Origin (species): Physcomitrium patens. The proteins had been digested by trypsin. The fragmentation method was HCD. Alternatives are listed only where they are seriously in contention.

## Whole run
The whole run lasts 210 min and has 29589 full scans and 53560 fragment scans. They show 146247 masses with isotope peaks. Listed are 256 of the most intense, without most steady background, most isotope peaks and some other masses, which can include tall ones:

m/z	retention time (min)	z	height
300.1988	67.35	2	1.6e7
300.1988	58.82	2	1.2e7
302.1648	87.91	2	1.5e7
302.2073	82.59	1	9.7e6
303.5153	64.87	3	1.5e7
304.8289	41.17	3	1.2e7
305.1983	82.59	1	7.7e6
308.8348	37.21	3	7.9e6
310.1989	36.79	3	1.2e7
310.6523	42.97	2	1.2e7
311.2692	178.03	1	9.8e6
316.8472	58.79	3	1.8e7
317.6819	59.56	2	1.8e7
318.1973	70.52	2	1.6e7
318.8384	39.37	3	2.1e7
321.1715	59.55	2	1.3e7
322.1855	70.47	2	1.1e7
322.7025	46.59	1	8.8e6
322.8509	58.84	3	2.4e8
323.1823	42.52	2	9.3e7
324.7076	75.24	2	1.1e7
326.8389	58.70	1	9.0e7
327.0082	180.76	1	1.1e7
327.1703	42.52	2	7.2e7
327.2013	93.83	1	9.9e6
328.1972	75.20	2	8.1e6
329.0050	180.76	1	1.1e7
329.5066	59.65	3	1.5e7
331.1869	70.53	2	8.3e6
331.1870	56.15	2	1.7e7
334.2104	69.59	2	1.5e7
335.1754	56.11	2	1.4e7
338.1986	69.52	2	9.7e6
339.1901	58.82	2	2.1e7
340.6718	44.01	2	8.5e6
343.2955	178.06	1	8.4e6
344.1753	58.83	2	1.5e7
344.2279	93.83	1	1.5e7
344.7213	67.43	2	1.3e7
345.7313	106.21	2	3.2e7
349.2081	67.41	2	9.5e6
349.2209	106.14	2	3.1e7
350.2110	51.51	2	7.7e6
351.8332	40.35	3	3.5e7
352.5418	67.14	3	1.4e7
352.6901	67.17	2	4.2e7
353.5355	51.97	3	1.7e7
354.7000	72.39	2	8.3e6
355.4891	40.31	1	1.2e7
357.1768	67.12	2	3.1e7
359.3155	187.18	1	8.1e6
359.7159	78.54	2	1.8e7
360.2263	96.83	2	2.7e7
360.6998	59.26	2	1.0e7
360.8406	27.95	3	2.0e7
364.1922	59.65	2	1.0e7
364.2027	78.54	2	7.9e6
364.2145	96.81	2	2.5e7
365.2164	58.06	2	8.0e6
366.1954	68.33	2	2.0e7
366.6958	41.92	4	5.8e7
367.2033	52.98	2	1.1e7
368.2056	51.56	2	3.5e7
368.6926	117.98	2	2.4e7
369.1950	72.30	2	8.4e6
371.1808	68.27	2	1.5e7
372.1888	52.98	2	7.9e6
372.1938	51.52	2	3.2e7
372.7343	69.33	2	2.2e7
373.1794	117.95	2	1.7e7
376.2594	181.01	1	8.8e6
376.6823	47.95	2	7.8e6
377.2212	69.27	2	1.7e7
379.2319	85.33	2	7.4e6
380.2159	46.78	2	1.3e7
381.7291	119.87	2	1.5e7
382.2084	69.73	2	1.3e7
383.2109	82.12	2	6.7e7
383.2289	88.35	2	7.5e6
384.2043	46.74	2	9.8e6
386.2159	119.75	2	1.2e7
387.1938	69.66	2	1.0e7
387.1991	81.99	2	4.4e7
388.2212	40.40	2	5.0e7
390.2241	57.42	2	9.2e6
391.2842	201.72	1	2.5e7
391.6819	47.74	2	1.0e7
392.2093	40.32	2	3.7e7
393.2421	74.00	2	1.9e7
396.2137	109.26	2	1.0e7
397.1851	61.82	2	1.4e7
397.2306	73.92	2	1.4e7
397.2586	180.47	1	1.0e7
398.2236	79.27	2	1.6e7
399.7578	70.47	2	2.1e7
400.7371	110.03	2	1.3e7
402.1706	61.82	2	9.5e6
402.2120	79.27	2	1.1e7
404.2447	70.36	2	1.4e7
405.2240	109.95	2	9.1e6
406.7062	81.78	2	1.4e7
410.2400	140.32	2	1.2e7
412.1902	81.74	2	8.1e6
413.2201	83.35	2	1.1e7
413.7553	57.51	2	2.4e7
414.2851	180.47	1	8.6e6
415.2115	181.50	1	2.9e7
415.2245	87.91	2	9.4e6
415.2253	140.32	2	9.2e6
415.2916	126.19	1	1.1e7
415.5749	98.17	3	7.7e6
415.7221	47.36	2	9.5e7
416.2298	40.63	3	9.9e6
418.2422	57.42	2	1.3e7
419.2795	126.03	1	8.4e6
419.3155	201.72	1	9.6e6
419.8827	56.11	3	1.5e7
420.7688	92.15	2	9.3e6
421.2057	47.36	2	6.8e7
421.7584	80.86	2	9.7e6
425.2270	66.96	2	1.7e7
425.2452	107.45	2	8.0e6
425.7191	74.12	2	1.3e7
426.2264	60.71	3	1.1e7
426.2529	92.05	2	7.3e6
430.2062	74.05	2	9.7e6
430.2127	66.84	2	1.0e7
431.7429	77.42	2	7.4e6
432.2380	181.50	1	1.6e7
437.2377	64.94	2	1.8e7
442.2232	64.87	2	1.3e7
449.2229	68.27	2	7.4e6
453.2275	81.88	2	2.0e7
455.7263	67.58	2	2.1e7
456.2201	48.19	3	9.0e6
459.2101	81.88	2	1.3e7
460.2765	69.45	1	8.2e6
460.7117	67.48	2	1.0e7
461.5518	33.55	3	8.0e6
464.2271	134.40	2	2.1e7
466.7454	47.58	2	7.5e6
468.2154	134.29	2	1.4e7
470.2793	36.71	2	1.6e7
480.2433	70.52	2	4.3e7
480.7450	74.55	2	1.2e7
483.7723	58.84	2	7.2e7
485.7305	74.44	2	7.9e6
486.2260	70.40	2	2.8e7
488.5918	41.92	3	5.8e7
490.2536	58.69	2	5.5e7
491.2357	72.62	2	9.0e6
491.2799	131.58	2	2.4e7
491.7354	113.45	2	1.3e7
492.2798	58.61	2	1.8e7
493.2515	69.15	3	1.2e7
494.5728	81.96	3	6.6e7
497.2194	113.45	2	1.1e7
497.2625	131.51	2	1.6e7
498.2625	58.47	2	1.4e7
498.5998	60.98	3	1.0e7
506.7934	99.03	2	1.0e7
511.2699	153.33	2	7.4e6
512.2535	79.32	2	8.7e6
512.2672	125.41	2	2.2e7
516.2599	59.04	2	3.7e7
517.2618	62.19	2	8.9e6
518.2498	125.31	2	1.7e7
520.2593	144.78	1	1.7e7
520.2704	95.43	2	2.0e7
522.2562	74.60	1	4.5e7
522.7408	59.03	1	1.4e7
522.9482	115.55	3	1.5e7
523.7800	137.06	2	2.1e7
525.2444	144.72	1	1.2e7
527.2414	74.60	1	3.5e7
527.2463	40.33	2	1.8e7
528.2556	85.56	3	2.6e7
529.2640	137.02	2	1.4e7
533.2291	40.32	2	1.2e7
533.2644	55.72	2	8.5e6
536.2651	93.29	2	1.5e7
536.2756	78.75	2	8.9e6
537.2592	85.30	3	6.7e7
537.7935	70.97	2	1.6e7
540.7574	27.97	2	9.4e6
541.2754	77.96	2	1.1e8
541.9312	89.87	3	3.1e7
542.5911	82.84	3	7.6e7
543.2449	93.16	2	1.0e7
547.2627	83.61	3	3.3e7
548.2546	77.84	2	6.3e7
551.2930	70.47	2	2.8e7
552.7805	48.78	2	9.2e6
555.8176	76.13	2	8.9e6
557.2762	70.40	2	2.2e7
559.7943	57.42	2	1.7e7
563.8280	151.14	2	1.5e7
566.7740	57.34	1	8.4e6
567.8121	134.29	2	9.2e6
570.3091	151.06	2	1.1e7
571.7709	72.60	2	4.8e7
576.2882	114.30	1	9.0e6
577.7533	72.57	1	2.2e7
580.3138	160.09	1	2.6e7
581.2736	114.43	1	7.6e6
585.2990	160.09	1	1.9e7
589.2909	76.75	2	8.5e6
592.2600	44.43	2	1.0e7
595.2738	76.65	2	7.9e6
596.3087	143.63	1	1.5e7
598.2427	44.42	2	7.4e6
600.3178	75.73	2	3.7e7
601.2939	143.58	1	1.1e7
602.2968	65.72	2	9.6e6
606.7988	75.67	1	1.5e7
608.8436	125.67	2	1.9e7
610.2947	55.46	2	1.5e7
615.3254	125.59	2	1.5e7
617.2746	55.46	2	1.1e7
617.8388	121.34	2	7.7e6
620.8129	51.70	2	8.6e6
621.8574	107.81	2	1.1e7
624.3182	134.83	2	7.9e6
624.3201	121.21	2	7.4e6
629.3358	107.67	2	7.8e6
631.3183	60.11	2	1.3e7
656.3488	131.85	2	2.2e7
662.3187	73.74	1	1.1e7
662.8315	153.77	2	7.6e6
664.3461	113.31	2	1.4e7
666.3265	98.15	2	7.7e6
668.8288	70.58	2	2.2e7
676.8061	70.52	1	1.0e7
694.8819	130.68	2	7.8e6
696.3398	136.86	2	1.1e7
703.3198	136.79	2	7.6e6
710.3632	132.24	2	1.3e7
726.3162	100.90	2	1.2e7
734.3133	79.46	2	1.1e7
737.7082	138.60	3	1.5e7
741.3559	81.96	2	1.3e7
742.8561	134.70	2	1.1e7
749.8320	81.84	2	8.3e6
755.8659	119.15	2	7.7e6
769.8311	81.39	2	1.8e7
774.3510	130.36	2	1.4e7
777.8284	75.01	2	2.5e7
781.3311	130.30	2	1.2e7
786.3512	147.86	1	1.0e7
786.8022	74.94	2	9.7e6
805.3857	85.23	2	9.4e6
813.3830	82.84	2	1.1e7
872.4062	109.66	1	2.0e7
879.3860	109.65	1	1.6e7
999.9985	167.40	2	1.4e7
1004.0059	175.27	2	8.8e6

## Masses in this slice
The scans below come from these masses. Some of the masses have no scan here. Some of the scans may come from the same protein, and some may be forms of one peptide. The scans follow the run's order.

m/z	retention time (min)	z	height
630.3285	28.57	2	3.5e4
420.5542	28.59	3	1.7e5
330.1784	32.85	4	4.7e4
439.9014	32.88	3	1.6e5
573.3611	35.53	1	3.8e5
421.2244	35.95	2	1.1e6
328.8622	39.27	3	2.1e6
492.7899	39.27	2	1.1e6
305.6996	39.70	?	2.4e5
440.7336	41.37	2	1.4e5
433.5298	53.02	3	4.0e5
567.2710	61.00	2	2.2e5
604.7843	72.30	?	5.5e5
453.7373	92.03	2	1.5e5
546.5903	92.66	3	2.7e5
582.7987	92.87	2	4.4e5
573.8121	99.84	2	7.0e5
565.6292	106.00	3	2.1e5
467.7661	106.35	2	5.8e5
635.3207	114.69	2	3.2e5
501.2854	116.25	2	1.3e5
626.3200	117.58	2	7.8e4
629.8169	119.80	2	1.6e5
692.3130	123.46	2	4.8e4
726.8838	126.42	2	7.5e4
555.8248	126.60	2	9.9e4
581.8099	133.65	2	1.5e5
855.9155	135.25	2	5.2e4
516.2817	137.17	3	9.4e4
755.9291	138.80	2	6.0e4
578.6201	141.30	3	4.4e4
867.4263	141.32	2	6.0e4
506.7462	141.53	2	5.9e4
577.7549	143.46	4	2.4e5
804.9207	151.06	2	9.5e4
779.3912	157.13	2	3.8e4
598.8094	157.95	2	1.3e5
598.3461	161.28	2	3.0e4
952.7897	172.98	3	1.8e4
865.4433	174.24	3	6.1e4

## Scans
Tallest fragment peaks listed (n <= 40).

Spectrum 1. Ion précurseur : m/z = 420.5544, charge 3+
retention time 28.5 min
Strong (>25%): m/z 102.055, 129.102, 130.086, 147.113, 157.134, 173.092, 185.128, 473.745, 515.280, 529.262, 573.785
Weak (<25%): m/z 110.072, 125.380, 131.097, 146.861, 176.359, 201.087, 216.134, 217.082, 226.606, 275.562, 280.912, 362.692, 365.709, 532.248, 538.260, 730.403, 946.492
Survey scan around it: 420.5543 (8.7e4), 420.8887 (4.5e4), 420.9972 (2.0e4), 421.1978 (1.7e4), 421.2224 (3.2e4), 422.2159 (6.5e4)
Peak identities: {"immonium E": 102.055, "y1-H2O": 129.102, "y1-NH3": 130.086, "y1": 147.113, "a2": 157.134, "int AE-CO": 173.092, "b2": 185.128, "int AE": 201.087, "int SK": 216.134, "int TD": 217.082, "y7^2": 365.709, "y9^2": 473.745, "y5": 515.280, "y10-H2O^2": 529.262, "y10^2": 538.260, "y11^2": 573.785, "y7": 730.403, "y9": 946.492}
Call: LAETDSKPEAAK (99%)
Protein: a variant or close relative of Uncharacterized protein (LOC112293101, A9SI73)

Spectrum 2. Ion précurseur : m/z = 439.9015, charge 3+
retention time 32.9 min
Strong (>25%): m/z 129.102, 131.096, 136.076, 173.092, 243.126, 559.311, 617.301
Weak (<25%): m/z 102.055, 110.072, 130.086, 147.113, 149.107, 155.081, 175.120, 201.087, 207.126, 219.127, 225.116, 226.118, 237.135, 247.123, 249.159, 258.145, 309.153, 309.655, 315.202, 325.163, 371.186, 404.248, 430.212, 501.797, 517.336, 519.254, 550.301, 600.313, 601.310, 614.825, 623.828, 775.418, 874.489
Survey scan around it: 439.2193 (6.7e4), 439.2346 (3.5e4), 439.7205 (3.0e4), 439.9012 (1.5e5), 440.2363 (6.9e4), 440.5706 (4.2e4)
Peak identities: {"immonium E": 102.055, "y1-H2O": 129.102, "y1-NH3": 130.086, "y1": 147.113, "a2": 173.092, "b2": 201.087, "y2-H2O": 258.145, "y3": 404.248, "y8^2": 501.797, "y4": 517.336, "y9-H2O^2": 550.301, "y9^2": 559.311, "y10-H2O^2": 614.825, "y10^2": 623.828, "y6": 775.418, "y7": 874.489}
Call: AEDKVEELKEK (99%)
Protein: C2 domain-containing protein (LOC112283620, A0A7I4E3H3)

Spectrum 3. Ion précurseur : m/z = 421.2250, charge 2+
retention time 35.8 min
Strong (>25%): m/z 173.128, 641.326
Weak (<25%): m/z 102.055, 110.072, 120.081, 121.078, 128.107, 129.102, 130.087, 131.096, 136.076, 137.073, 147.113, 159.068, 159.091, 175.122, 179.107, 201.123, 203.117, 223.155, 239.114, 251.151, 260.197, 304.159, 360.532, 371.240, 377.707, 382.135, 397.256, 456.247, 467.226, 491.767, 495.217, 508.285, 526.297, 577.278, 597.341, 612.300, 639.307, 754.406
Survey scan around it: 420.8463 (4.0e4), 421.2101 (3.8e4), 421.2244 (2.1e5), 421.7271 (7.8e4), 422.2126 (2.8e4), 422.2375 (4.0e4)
Peak identities: {"immonium E": 102.055, "immonium H": 110.072, "y1-H2O": 129.102, "y1-NH3": 130.087, "y1": 147.113, "a2": 173.128, "b2": 201.123, "int HL-CO": 223.155, "int HL": 251.151, "y2": 260.197, "y6^2": 377.707, "int DEH": 382.135, "y3": 397.256, "int LDEH": 495.217, "y4-H2O": 508.285, "y4": 526.297, "y5": 641.326, "y6": 754.406}
Call: SLDEHLK (99%)
Protein: DHAR class glutathione S-transferase (DHAR1, K9Y386)

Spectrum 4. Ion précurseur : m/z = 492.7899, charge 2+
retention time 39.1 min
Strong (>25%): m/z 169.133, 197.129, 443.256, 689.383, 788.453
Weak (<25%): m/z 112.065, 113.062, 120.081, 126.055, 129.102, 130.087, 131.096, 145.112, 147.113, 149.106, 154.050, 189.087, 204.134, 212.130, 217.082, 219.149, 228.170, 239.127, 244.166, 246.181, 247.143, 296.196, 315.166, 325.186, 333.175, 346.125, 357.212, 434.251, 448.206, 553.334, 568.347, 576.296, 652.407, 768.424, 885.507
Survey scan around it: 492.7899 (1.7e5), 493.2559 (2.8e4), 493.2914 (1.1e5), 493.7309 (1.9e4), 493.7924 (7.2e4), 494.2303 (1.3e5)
Peak identities: {"y1-H2O": 129.102, "y1-NH3": 130.087, "y1": 147.113, "a2": 169.133, "b2": 197.129, "y2": 204.134, "b3": 296.196, "y3-H2O": 315.166, "y3": 333.175, "int IKD": 357.212, "y8-H2O^2": 434.251, "y8^2": 443.256, "y4": 448.206, "int PVIKD": 553.334, "y5": 576.296, "b6": 652.407, "y6": 689.383, "y7": 788.453, "y8": 885.507}
Call: VPVIKDEGK (99%)
Protein: DHAR class glutathione S-transferase (DHAR1, K9Y386)

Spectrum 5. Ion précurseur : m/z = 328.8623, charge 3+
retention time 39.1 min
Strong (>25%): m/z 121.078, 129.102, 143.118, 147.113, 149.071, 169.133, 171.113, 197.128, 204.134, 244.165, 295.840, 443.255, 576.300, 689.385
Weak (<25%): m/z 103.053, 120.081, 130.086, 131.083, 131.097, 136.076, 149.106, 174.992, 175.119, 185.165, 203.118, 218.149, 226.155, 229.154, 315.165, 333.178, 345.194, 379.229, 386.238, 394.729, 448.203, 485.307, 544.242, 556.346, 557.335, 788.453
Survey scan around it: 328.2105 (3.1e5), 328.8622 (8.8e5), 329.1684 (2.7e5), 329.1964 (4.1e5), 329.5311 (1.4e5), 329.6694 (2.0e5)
The same neutral mass as scan 4, at another charge and at about the same time. Recurring here: scan 4's y1, y2, y3, y4, y5, y6, y7 and y8^2.
Peak identities: {"y1-H2O": 129.102, "y1-NH3": 130.086, "y1": 147.113, "a2": 169.133, "b2": 197.128, "y2": 204.134, "y8^3": 295.840, "y3-H2O": 315.165, "y3": 333.178, "y6^2": 345.194, "y7^2": 394.729, "y8^2": 443.255, "y4": 448.203, "y5": 576.300, "y6": 689.385, "y7": 788.453}
Call: VPVIKDEGK (99%)
Protein: DHAR class glutathione S-transferase (DHAR1, K9Y386)

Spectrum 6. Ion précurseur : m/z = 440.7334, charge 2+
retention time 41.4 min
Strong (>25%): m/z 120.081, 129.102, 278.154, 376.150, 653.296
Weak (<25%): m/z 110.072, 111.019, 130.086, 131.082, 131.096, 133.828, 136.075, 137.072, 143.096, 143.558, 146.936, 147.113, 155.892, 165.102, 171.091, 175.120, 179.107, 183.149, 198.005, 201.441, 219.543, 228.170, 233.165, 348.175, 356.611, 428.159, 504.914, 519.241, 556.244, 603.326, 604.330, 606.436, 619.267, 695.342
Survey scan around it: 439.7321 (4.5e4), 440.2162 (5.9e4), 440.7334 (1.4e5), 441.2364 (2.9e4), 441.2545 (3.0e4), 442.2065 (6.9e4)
Peak identities: {"y1-H2O": 129.102, "y1-NH3": 130.086, "immonium Y": 136.075, "y1": 147.113, "b2": 228.170, "y2": 278.154, "y3-NH3": 376.150, "y4": 556.244, "y5": 653.296}
Call: KVPYDMK (95%)
Protein: DHAR class glutathione S-transferase (DHAR1, K9Y386)

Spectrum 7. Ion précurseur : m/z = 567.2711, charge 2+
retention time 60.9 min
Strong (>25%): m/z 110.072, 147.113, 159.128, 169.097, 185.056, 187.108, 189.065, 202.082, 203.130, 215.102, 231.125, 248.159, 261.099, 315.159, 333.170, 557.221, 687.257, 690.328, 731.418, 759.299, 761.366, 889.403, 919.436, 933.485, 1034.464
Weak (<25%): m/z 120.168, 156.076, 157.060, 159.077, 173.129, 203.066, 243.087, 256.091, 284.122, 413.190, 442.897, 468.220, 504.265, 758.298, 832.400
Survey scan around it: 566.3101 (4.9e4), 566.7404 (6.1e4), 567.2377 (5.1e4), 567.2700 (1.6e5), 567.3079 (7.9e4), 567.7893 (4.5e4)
Peak identities: {"y1": 147.113, "a2": 187.108, "b2": 215.102, "b3-H2O": 284.122, "y4": 504.265, "y6": 690.328, "y7": 761.366, "y8": 832.400, "y9": 919.436, "y10": 1034.464}
Call: VDSAAADDLEK (99%)
Protein: Suppressor of forked domain-containing protein (LOC112276445, A0A2K1L9B4)

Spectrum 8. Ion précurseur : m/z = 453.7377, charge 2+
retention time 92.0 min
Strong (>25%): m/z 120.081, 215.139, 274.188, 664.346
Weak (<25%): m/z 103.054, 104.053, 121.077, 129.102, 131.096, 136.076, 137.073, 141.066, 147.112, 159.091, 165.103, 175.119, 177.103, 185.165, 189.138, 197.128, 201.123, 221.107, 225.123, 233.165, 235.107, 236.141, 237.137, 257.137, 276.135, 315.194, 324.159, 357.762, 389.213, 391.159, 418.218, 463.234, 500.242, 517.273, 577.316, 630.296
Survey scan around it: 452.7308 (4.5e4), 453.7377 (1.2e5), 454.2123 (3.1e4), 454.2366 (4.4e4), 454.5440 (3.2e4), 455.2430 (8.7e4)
Peak identities: {"immonium F": 120.081, "y1": 175.119, "a2": 215.139, "b2-H2O": 225.123, "y2": 274.188, "int FQ": 276.135, "y5-NH3^2": 324.159, "y3": 389.213, "int FQD": 391.159, "y4": 517.273, "y5": 664.346}
Call: ELFQDVR (99%)
Protein: Water stress and hypersensitive response domain-containing protein (LOC112274594, A0A2K1IRI2)

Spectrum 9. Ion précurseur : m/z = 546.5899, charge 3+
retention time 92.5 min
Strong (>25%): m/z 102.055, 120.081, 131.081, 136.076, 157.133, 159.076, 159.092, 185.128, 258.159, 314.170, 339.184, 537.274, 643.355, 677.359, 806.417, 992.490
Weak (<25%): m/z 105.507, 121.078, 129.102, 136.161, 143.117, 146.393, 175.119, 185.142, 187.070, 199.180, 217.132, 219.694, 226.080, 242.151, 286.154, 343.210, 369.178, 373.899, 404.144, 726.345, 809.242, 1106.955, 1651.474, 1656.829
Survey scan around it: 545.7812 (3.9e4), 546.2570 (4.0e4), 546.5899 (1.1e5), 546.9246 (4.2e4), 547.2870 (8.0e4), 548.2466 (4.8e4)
Peak identities: -
Call: no peptide assigned

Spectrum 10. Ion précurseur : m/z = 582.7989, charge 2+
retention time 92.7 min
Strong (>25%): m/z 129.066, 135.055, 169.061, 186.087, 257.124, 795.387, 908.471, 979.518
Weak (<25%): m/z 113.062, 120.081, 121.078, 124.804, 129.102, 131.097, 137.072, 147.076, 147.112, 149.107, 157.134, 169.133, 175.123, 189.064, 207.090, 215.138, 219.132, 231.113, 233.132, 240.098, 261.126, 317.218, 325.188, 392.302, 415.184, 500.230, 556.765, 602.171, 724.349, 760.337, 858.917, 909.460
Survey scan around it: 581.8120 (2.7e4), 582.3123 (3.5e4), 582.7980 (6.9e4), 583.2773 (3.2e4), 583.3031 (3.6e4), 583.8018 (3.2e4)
Peak identities: {"y1-H2O": 129.102, "y1": 147.112, "b2-NH3": 169.061, "b2": 186.087, "b3-NH3": 240.098, "b3": 257.124, "y3": 317.218, "y6": 724.349, "y7": 795.387, "y8": 908.471, "y9": 979.518}
Call: GQALADEYGIK (99%)
Protein: a variant or close relative of Uncharacterized protein (LOC112293101, A9SI73)

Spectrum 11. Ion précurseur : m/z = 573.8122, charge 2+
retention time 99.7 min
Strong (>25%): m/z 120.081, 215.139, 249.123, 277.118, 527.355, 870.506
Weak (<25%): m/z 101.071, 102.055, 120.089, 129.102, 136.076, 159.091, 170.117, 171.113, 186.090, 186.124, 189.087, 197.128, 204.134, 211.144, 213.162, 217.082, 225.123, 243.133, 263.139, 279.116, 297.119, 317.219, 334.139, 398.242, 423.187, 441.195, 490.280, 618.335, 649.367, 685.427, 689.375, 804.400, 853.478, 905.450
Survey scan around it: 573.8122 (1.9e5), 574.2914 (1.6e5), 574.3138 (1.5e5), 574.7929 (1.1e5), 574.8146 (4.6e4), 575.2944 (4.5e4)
Peak identities: {"immonium Q": 101.071, "immonium E": 102.055, "immonium F": 120.081, "y1-H2O": 129.102, "int LG": 171.113, "y2-H2O": 186.124, "y2": 204.134, "int PL": 211.144, "a2": 249.123, "b2": 277.118, "y3": 317.219, "b3": 334.139, "y8-H2O^2": 398.242, "y5": 527.355, "y7": 685.427, "y9-NH3": 853.478, "y9": 870.506}
Call: FEGQGTPLLGK (99%)
Protein: glutathione transferase (GSTF1, A9SCV0)

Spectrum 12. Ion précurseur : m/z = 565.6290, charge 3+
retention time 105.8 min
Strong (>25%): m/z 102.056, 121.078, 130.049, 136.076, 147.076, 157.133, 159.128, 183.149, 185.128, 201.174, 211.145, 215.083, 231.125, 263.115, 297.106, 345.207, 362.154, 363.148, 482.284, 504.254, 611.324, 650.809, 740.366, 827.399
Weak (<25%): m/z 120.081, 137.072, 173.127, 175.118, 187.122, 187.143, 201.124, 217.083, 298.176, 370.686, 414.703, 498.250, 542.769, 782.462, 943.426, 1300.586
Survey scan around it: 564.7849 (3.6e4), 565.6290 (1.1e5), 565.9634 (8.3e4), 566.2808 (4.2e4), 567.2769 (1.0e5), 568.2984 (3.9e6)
Peak identities: {"immonium E": 102.056, "a2": 157.133, "y1": 175.118, "b2": 185.128, "int PLS": 298.176, "y6^2": 370.686, "y4": 482.284, "y14^3": 504.254, "y10^2": 542.769, "y5": 611.324, "y12^2": 650.809, "y6": 740.366, "y7": 827.399}
Call: LAPLSEGSISEEGHLR (99%)
Protein: Rieske domain-containing protein (LOC112278671, A0A2K1L0G0)

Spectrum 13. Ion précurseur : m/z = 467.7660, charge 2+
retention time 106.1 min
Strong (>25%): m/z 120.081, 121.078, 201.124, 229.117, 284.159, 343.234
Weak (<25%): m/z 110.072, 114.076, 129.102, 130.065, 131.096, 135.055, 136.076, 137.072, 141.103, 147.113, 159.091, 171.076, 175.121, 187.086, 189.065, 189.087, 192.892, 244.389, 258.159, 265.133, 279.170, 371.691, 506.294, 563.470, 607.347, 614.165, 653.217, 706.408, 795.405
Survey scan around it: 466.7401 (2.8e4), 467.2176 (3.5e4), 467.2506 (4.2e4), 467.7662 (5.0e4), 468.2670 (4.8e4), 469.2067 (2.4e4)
Peak identities: {"y1-H2O": 129.102, "immonium Y": 136.076, "y1": 147.113, "a2": 201.124, "b2": 229.117, "y3": 343.234, "y4": 506.294, "y5": 607.347, "y6": 706.408}
Call: DLVTYPVK (99%)
Protein: Rieske domain-containing protein (LOC112283070, A0A2K1KEX8)

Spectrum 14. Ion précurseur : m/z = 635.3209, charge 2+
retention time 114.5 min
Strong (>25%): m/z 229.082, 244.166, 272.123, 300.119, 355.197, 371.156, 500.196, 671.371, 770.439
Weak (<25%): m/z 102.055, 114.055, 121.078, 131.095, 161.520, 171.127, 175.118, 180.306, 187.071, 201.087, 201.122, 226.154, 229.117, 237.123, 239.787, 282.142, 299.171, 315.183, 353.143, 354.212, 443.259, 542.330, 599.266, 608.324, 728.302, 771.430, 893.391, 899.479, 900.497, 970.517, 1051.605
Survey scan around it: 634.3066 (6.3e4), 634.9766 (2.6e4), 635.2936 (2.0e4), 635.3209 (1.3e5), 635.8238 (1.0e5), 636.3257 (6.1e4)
Peak identities: {"immonium E": 102.055, "b1": 114.055, "int DA": 187.071, "a2": 201.087, "int EV-CO": 201.122, "y2-H2O": 226.154, "b2": 229.082, "int EV": 229.117, "y2": 244.166, "a3": 272.123, "int VAQ": 299.171, "b3": 300.119, "b4-H2O": 353.143, "y3-H2O": 354.212, "y3-NH3": 355.197, "b4": 371.156, "y4": 443.259, "b5": 500.196, "y5": 542.330, "b6": 599.266, "y6": 671.371, "b7": 728.302, "y7": 770.439, "y8": 899.479, "y9": 970.517}
Call: [Acetyl]-ADAAEVEVAQPK (99%)
Protein: 40S ribosomal protein S15 (LOC112280937, A0A2K1KNJ3)

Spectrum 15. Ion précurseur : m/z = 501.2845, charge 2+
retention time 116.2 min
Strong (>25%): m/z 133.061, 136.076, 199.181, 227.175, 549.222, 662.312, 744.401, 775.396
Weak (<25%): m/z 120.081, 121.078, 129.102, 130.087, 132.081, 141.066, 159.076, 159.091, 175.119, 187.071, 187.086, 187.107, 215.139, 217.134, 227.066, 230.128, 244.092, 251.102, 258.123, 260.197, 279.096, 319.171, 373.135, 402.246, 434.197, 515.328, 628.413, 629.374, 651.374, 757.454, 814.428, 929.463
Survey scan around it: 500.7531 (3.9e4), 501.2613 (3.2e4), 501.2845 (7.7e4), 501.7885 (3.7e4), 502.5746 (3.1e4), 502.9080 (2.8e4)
Peak identities: {"y1": 175.119, "a2": 199.181, "b2": 227.175, "y3": 319.171, "y4": 434.197, "y5": 549.222, "y6": 662.312, "y7": 775.396}
Call: LLIIDDSGR (99%)
Protein: Strictosidine synthase conserved region domain-containing protein (LOC112288908, A0A2K1JUG4)

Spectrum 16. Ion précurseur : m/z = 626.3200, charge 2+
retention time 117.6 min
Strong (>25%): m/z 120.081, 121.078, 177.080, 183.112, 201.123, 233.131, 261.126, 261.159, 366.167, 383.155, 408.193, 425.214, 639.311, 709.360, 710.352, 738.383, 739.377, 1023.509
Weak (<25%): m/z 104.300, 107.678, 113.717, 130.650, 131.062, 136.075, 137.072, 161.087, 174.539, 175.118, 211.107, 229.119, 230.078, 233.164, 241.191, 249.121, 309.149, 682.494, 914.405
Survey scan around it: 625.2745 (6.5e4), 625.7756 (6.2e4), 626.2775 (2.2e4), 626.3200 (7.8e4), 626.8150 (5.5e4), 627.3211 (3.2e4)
Peak identities: {"immonium Y": 136.075, "y1": 175.118, "a2": 201.123, "b2-H2O": 211.107, "b2": 229.119, "b4-H2O": 383.155, "y3-NH3": 408.193, "y3": 425.214, "y5": 639.311, "y6": 738.383, "y9": 1023.509}
Call: EVDGIVVDYSR (90%)
Protein: Glucose-6-phosphate isomerase (LOC112293715, A0A7I4B9Z0)

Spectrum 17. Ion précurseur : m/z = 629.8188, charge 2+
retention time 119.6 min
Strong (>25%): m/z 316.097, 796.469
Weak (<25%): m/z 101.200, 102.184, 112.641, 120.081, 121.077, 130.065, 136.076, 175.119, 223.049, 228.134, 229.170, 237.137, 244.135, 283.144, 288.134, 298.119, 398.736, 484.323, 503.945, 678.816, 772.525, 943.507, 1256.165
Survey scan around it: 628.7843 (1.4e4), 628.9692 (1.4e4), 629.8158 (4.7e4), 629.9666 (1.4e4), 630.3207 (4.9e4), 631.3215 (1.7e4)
Peak identities: {"y1": 175.119, "a2": 288.134, "b2-H2O": 298.119, "y7^2": 398.736, "y4": 484.323, "y7": 796.469, "y8": 943.507}
Call: EWM[Oxidation]PTNPVLR (80%)
Protein: Rieske domain-containing protein (LOC112283070, A0A2K1KEX8), if the peptide is right

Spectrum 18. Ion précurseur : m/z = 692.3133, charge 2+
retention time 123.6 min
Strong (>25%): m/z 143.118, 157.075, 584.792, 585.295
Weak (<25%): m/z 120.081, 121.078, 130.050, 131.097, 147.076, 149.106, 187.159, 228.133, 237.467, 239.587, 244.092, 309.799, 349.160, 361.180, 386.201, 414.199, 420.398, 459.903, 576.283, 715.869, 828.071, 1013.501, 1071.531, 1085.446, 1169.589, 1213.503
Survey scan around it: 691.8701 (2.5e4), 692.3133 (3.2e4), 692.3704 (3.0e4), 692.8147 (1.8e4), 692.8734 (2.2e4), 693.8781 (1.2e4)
Peak identities: {"immonium F": 120.081, "a2": 143.118, "b3": 228.133, "int GAD": 244.092, "y3": 361.180, "a5": 386.201, "b5": 414.199, "y9": 1085.446, "y11": 1213.503}
Call: AVGADFEFADGER (90%)
Protein: Coatomer subunit beta' (LOC112291823, A0A2K1JGV2)

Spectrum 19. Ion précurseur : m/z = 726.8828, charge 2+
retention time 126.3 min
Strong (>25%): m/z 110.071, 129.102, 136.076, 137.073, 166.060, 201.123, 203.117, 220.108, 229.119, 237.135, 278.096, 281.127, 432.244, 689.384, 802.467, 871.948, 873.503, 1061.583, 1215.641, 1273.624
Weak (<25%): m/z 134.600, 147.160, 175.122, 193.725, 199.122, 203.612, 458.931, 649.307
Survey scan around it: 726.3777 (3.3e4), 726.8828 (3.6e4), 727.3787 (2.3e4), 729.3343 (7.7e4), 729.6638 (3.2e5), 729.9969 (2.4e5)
Peak identities: {"y1-H2O": 129.102, "immonium Y": 136.076, "a2": 201.123, "b2": 229.119, "y4": 432.244, "y7": 689.384, "y8": 802.467, "y9": 873.503, "y11": 1061.583}
Call: EVYSTALGSLPTSK (90%)
Protein: Suppressor of forked domain-containing protein (LOC112276445, A0A2K1L9B4)

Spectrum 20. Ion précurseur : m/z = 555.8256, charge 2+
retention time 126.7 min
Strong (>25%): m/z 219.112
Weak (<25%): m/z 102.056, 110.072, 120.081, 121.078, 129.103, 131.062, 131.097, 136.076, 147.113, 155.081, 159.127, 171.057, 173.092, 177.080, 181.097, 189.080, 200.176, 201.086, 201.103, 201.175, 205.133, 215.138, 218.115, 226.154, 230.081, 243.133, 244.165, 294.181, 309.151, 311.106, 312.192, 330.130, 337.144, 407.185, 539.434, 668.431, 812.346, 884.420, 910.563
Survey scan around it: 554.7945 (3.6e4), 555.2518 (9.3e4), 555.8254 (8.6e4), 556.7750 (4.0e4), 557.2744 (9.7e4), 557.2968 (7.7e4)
Peak identities: {"immonium E": 102.056, "y1-H2O": 129.103, "y1": 147.113, "a2": 173.092, "b2": 201.086, "y2-H2O": 226.154, "y2": 244.165, "b3": 330.130, "y6": 668.431, "y8": 910.563}
Call: AEEILPTIPK (99%)
Protein: a variant or close relative of Coatomer subunit beta' (LOC112291823, A0A2K1JGV2)

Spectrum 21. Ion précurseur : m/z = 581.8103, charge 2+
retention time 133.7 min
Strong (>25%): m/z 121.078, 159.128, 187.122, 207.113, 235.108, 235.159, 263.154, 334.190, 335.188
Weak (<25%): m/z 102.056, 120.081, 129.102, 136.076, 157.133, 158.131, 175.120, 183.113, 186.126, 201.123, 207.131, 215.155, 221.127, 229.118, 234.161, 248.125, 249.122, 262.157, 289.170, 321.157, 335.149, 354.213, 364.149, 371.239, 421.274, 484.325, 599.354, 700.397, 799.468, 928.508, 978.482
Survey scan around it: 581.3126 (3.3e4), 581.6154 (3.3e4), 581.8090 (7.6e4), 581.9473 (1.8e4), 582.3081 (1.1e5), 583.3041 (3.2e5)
Peak identities: {"immonium E": 102.056, "immonium F": 120.081, "y1": 175.120, "a2": 207.113, "b2": 235.108, "y3-NH3": 354.213, "b3": 364.149, "y3": 371.239, "y4": 484.325, "y5": 599.354, "y6": 700.397, "y7": 799.468, "y8": 928.508}
Call: SFEVTDLPVR (99%)
Protein: Coatomer subunit beta' (LOC112291823, A0A2K1JGV2)

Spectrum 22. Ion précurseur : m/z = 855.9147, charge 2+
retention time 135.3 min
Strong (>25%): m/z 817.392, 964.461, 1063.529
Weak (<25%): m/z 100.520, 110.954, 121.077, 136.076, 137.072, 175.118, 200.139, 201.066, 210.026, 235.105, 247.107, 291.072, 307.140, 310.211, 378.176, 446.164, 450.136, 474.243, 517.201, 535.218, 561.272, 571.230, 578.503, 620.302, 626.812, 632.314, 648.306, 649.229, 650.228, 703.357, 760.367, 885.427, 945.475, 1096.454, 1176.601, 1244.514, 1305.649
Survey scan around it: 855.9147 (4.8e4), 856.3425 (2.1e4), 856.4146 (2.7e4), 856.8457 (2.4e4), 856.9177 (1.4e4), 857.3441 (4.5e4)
Peak identities: {"immonium Y": 136.076, "y1": 175.118, "y5": 474.243, "b6-H2O": 517.201, "b6": 535.218, "y6": 561.272, "a7": 620.302, "y7": 632.314, "b7": 648.306, "y8": 703.357, "y9": 760.367, "y10": 817.392, "y11": 964.461, "y12": 1063.529, "y13": 1176.601, "y14": 1305.649}
Call: GGGYAEIVFGGAASGNAGR (99%)
Protein: Rieske domain-containing protein (LOC112283070, A0A2K1KEX8)

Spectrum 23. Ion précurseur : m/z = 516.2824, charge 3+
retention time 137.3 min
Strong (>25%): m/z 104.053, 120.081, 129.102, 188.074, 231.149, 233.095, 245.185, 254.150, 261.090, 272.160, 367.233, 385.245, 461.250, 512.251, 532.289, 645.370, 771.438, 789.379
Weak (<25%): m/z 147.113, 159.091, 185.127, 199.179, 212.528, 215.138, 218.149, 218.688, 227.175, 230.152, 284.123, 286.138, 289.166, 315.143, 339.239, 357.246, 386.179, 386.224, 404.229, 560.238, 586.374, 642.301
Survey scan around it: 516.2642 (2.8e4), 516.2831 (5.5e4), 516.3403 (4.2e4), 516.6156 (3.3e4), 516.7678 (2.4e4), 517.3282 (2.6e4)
Peak identities: {"immonium F": 120.081, "y1-H2O": 129.102, "y1": 147.113, "immonium W": 159.091, "y2": 218.149, "b2": 230.152, "int PAD": 284.123, "int AGW": 315.143, "int AGWA": 386.179, "y3": 404.229, "y4": 461.250, "y5": 532.289, "int PADEF": 560.238, "b6": 642.301, "y6": 645.370, "b7": 789.379}
Call: TKPADEFIIAGWAK (99%)
Protein: DHAR class glutathione S-transferase (DHAR1, K9Y386)

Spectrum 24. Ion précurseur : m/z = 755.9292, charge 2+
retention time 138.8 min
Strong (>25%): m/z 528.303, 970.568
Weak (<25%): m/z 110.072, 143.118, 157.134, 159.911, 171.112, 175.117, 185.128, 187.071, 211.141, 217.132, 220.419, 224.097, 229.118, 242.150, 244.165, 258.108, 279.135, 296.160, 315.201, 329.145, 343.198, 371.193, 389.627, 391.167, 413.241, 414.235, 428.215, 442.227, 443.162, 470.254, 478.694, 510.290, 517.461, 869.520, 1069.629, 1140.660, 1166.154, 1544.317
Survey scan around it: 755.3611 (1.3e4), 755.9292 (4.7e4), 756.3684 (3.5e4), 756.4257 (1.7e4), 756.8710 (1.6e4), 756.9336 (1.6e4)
Peak identities: {"a2": 157.134, "b2": 185.128, "b3": 242.150, "y2": 244.165, "int AGE": 258.108, "y3": 315.201, "int AGEA": 329.145, "a4": 343.198, "b4": 371.193, "int DLAL": 413.241, "a5": 414.235, "b5": 442.227, "y9": 869.520, "y10": 970.568, "y11": 1069.629, "y12": 1140.660}
Call: IAGEAVTAADLALAPK (99%)
Protein: DHAR class glutathione S-transferase (DHAR1, K9Y386)

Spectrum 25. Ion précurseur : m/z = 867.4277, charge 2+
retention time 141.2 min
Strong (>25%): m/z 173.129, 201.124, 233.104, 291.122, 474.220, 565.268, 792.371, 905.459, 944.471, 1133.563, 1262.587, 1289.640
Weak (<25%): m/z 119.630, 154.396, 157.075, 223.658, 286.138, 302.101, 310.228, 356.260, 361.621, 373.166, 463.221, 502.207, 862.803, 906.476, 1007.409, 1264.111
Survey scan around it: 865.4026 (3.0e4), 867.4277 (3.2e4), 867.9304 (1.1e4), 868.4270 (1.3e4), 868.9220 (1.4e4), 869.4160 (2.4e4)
Peak identities: {"a2": 173.129, "b2": 201.124, "int EGV": 286.138, "a5": 474.220, "b5": 502.207, "y8": 792.371, "y9": 905.459, "y11": 1133.563, "y13": 1289.640}
Call: VTDEGVEVLASEVDGSK (90%)
Protein: Strictosidine synthase conserved region domain-containing protein (LOC112288908, A0A2K1JUG4)

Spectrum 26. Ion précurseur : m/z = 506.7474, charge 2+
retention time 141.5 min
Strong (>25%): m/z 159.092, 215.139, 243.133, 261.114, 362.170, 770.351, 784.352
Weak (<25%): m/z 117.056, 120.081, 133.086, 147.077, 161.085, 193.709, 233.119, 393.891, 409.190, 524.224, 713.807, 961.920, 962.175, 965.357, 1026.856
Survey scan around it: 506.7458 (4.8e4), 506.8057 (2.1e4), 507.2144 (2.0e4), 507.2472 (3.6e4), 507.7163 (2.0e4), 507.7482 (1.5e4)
Peak identities: {"immonium F": 120.081, "a2": 215.139, "b2": 243.133, "int FVD": 362.170, "y3": 409.190, "y4": 524.224, "y6": 770.351}
Call: LEFVDMMK (90%)
Protein: glutathione transferase (GSTF1, A9SCV0)

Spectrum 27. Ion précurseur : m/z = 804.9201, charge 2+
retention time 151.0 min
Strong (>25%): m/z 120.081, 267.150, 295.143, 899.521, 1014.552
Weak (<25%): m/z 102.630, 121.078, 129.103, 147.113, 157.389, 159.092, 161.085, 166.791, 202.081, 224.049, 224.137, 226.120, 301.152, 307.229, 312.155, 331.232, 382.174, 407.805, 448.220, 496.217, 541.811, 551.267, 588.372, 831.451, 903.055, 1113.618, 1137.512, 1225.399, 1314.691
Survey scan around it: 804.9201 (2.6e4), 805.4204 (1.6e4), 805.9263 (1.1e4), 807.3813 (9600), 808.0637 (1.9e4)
Peak identities: {"immonium F": 120.081, "y1-H2O": 129.103, "y1": 147.113, "int SN": 202.081, "a2": 267.150, "b2": 295.143, "int SNV": 301.152, "int VDP": 312.155, "y3": 331.232, "b3": 382.174, "int FSNV": 448.220, "b4": 496.217, "y6": 588.372, "y9": 899.521, "y10": 1014.552, "y11": 1113.618, "y13": 1314.691}
Call: FFSNVDPVDSGIALK (99%)
Protein: Glucose-6-phosphate isomerase (LOC112293715, A0A7I4B9Z0)

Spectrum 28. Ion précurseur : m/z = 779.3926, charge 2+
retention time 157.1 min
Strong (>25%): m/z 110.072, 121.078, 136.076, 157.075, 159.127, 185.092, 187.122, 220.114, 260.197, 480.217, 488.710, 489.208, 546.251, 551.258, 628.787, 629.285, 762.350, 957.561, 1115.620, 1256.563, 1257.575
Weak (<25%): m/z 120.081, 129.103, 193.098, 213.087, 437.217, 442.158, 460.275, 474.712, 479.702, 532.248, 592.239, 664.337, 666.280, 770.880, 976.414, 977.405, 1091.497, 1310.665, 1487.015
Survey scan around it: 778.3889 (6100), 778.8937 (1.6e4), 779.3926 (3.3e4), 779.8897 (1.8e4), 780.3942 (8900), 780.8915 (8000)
Peak identities: {"y1-H2O": 129.103, "a2": 185.092, "b2": 213.087, "y2": 260.197, "b4": 442.158, "y4": 460.275, "y13-NH3^2": 664.337, "y9": 957.561, "y11": 1115.620}
Call: DPNDGTEAALLAELK with an M+1 precursor (75%)
Protein: DHAR class glutathione S-transferase (DHAR1, K9Y386), if the peptide is right

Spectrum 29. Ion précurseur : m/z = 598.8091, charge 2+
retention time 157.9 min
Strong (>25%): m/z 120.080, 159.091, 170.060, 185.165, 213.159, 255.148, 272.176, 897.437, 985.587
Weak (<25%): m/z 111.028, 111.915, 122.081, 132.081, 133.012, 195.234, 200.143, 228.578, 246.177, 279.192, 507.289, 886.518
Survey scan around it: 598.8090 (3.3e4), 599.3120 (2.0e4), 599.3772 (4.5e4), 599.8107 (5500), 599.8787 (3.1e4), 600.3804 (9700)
Peak identities: {"immonium F": 120.080, "immonium W": 159.091, "y2": 246.177, "a2": 272.176, "y4": 507.289, "y7": 897.437}
Call: WIENFFNVK (65%)
Protein: Large ribosomal subunit protein uL23c (rpl23, Q6YXK5), if the peptide is right

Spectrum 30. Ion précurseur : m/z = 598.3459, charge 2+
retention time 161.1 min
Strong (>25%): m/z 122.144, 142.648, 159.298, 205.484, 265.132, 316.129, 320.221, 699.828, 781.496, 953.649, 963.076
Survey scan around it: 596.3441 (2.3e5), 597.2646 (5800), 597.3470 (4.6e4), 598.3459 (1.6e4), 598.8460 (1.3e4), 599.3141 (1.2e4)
Peak identities: {"b2": 316.129, "y7": 781.496}
Call: WEVPLSLVPR (30%) / WEVPISLVPR (30%)
The I/L forms fit the peaks equally well.
Protein: alpha-glucosidase (LOC112290790, A0A2K1L818), if the peptide is right

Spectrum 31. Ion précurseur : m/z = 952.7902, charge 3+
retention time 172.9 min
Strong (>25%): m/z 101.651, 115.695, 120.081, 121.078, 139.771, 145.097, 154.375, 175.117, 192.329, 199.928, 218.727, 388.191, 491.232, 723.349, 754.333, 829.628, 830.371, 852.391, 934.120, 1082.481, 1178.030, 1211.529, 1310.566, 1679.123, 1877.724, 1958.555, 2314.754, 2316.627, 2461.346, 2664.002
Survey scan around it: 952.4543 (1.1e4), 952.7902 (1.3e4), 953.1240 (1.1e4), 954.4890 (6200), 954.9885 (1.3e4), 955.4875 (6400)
Peak identities: {"immonium F": 120.081, "a2": 145.097, "y1": 175.117, "y8^2": 491.232, "y6": 723.349, "b8": 830.371, "y7": 852.391, "y9": 1082.481, "y20^2": 1178.030, "y10": 1211.529, "y11": 1310.566}
Call: TATNIDVDEVKMEVVETEEGFGWTR with an M+1 precursor (90%)
Protein: Rieske domain-containing protein (LOC112283070, A0A2K1KEX8)

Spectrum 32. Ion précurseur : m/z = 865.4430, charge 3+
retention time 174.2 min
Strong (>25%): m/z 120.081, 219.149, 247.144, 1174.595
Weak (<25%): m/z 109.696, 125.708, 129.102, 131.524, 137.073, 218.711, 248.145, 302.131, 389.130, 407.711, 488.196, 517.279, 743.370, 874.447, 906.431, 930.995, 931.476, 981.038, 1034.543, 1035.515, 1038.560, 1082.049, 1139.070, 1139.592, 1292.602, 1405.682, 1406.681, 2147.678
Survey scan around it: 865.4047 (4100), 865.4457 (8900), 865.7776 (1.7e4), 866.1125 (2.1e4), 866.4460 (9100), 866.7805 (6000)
Peak identities: {"immonium F": 120.081, "y1-H2O": 129.102, "a2": 219.149, "b2": 247.144, "int SDV": 302.131, "int ADSD": 389.130, "y4": 517.279, "y6": 743.370, "y14^2": 874.447, "y7": 906.431, "y15^2": 930.995, "y8": 1034.543, "y19^2": 1139.070, "y20^2": 1174.595, "y10": 1292.602, "y11": 1405.682, "y11+i": 1406.681}
Call: FVADSDVITQLLEEKYPEPC[Carbamidomethyl]LK (90%)
Protein: DHAR class glutathione S-transferase (DHAR1, K9Y386)

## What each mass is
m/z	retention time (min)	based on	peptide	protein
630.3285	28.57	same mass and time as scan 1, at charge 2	LAETDSKPEAAK	a variant or close relative of Uncharacterized protein (A9SI73)
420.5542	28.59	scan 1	LAETDSKPEAAK	a variant or close relative of Uncharacterized protein (A9SI73)
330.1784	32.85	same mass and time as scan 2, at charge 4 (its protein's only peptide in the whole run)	AEDKVEELKEK	C2 domain-containing protein (A0A7I4E3H3) (rests on one peptide)
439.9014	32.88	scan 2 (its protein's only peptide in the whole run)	AEDKVEELKEK	C2 domain-containing protein (A0A7I4E3H3) (rests on one peptide)
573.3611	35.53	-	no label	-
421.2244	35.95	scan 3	SLDEHLK	DHAR1
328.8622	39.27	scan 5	VPVIKDEGK	DHAR1
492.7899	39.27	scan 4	VPVIKDEGK	DHAR1
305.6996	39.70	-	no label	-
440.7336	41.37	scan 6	KVPYDMK	DHAR1
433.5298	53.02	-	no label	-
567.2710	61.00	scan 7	VDSAAADDLEK	Suppressor of forked domain-containing protein (A0A2K1L9B4)
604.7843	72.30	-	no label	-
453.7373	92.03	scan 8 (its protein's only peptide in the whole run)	ELFQDVR	Water stress and hypersensitive response domain-containing protein (A0A2K1IRI2) (rests on one peptide)
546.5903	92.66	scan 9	no label	-
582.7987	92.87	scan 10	GQALADEYGIK	a variant or close relative of Uncharacterized protein (A9SI73)
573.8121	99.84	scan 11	FEGQGTPLLGK	GSTF1
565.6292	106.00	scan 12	LAPLSEGSISEEGHLR	Rieske domain-containing protein (A0A2K1L0G0)
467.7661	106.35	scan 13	DLVTYPVK	Rieske domain-containing protein (A0A2K1KEX8)
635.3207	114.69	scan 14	[Acetyl]-ADAAEVEVAQPK	40S ribosomal protein S15 (A0A2K1KNJ3)
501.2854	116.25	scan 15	LLIIDDSGR	Strictosidine synthase conserved region domain-containing protein (A0A2K1JUG4)
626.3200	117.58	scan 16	EVDGIVVDYSR	Glucose-6-phosphate isomerase (A0A7I4B9Z0)
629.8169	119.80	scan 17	EWM[Oxidation]PTNPVLR (uncertain)	Rieske domain-containing protein (A0A2K1KEX8), if the peptide is right
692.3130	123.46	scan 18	AVGADFEFADGER	Coatomer subunit beta' (A0A2K1JGV2)
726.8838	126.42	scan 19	EVYSTALGSLPTSK	Suppressor of forked domain-containing protein (A0A2K1L9B4)
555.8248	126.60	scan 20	AEEILPTIPK	a variant or close relative of Coatomer subunit beta' (A0A2K1JGV2)
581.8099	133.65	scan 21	SFEVTDLPVR	Coatomer subunit beta' (A0A2K1JGV2)
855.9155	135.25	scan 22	GGGYAEIVFGGAASGNAGR	Rieske domain-containing protein (A0A2K1KEX8)
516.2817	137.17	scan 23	TKPADEFIIAGWAK	DHAR1
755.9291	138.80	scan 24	IAGEAVTAADLALAPK	DHAR1
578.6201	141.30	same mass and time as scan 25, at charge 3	VTDEGVEVLASEVDGSK	Strictosidine synthase conserved region domain-containing protein (A0A2K1JUG4)
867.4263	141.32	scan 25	VTDEGVEVLASEVDGSK	Strictosidine synthase conserved region domain-containing protein (A0A2K1JUG4)
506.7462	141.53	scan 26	LEFVDMMK	GSTF1
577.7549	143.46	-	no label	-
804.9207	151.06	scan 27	FFSNVDPVDSGIALK	Glucose-6-phosphate isomerase (A0A7I4B9Z0)
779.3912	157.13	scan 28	DPNDGTEAALLAELK with an M+1 precursor (uncertain)	DHAR1, if the peptide is right
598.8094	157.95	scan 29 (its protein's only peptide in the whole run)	WIENFFNVK (uncertain)	rpl23, if the peptide is right (rests on one peptide)
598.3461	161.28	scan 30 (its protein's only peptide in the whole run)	WEVPLSLVPR (only a guess)	alpha-glucosidase (A0A2K1L818), if the peptide is right (rests on one peptide)
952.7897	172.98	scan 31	TATNIDVDEVKMEVVETEEGFGWTR with an M+1 precursor	Rieske domain-containing protein (A0A2K1KEX8)
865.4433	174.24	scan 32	FVADSDVITQLLEEKYPEPC[Carbamidomethyl]LK	DHAR1

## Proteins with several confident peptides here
- Scans 1 and 10: 2 peptides of Uncharacterized protein (LOC112293101, A9SI73) or of its close relatives.
- Scans 3, 4, 5, 6, 23, 24 and 32: 6 peptides of DHAR class glutathione S-transferase (DHAR1, K9Y386). These scans cover residues 103-109, 129-159, 198-204, 210-225 and 264-277 of its 280 residues. Scan 28 may belong here too.
- Scans 7 and 19: 2 peptides of Suppressor of forked domain-containing protein (LOC112276445, A0A2K1L9B4). These scans cover residues 293-303 and 510-523 of its 773 residues.
- Scans 11 and 26: 2 peptides of glutathione transferase (GSTF1, A9SCV0). These scans cover residues 31-38 and 79-89 of its 219 residues.
- Scans 13, 22 and 31: 3 peptides of Rieske domain-containing protein (LOC112283070, A0A2K1KEX8). These scans cover residues 184-191 and 203-246 of its 296 residues. Scan 17 may belong here too.
- Scans 15 and 25: 2 peptides of Strictosidine synthase conserved region domain-containing protein (LOC112288908, A0A2K1JUG4). These scans cover residues 131-147 and 312-320 of its 361 residues.
- Scans 16 and 27: 2 peptides of Glucose-6-phosphate isomerase (LOC112293715, A0A7I4B9Z0). These scans cover residues 139-149 and 280-294 of its 654 residues.
- Scans 18, 20 and 21: 3 peptides of Coatomer subunit beta' (LOC112291823, A0A2K1JGV2) or of its close relatives.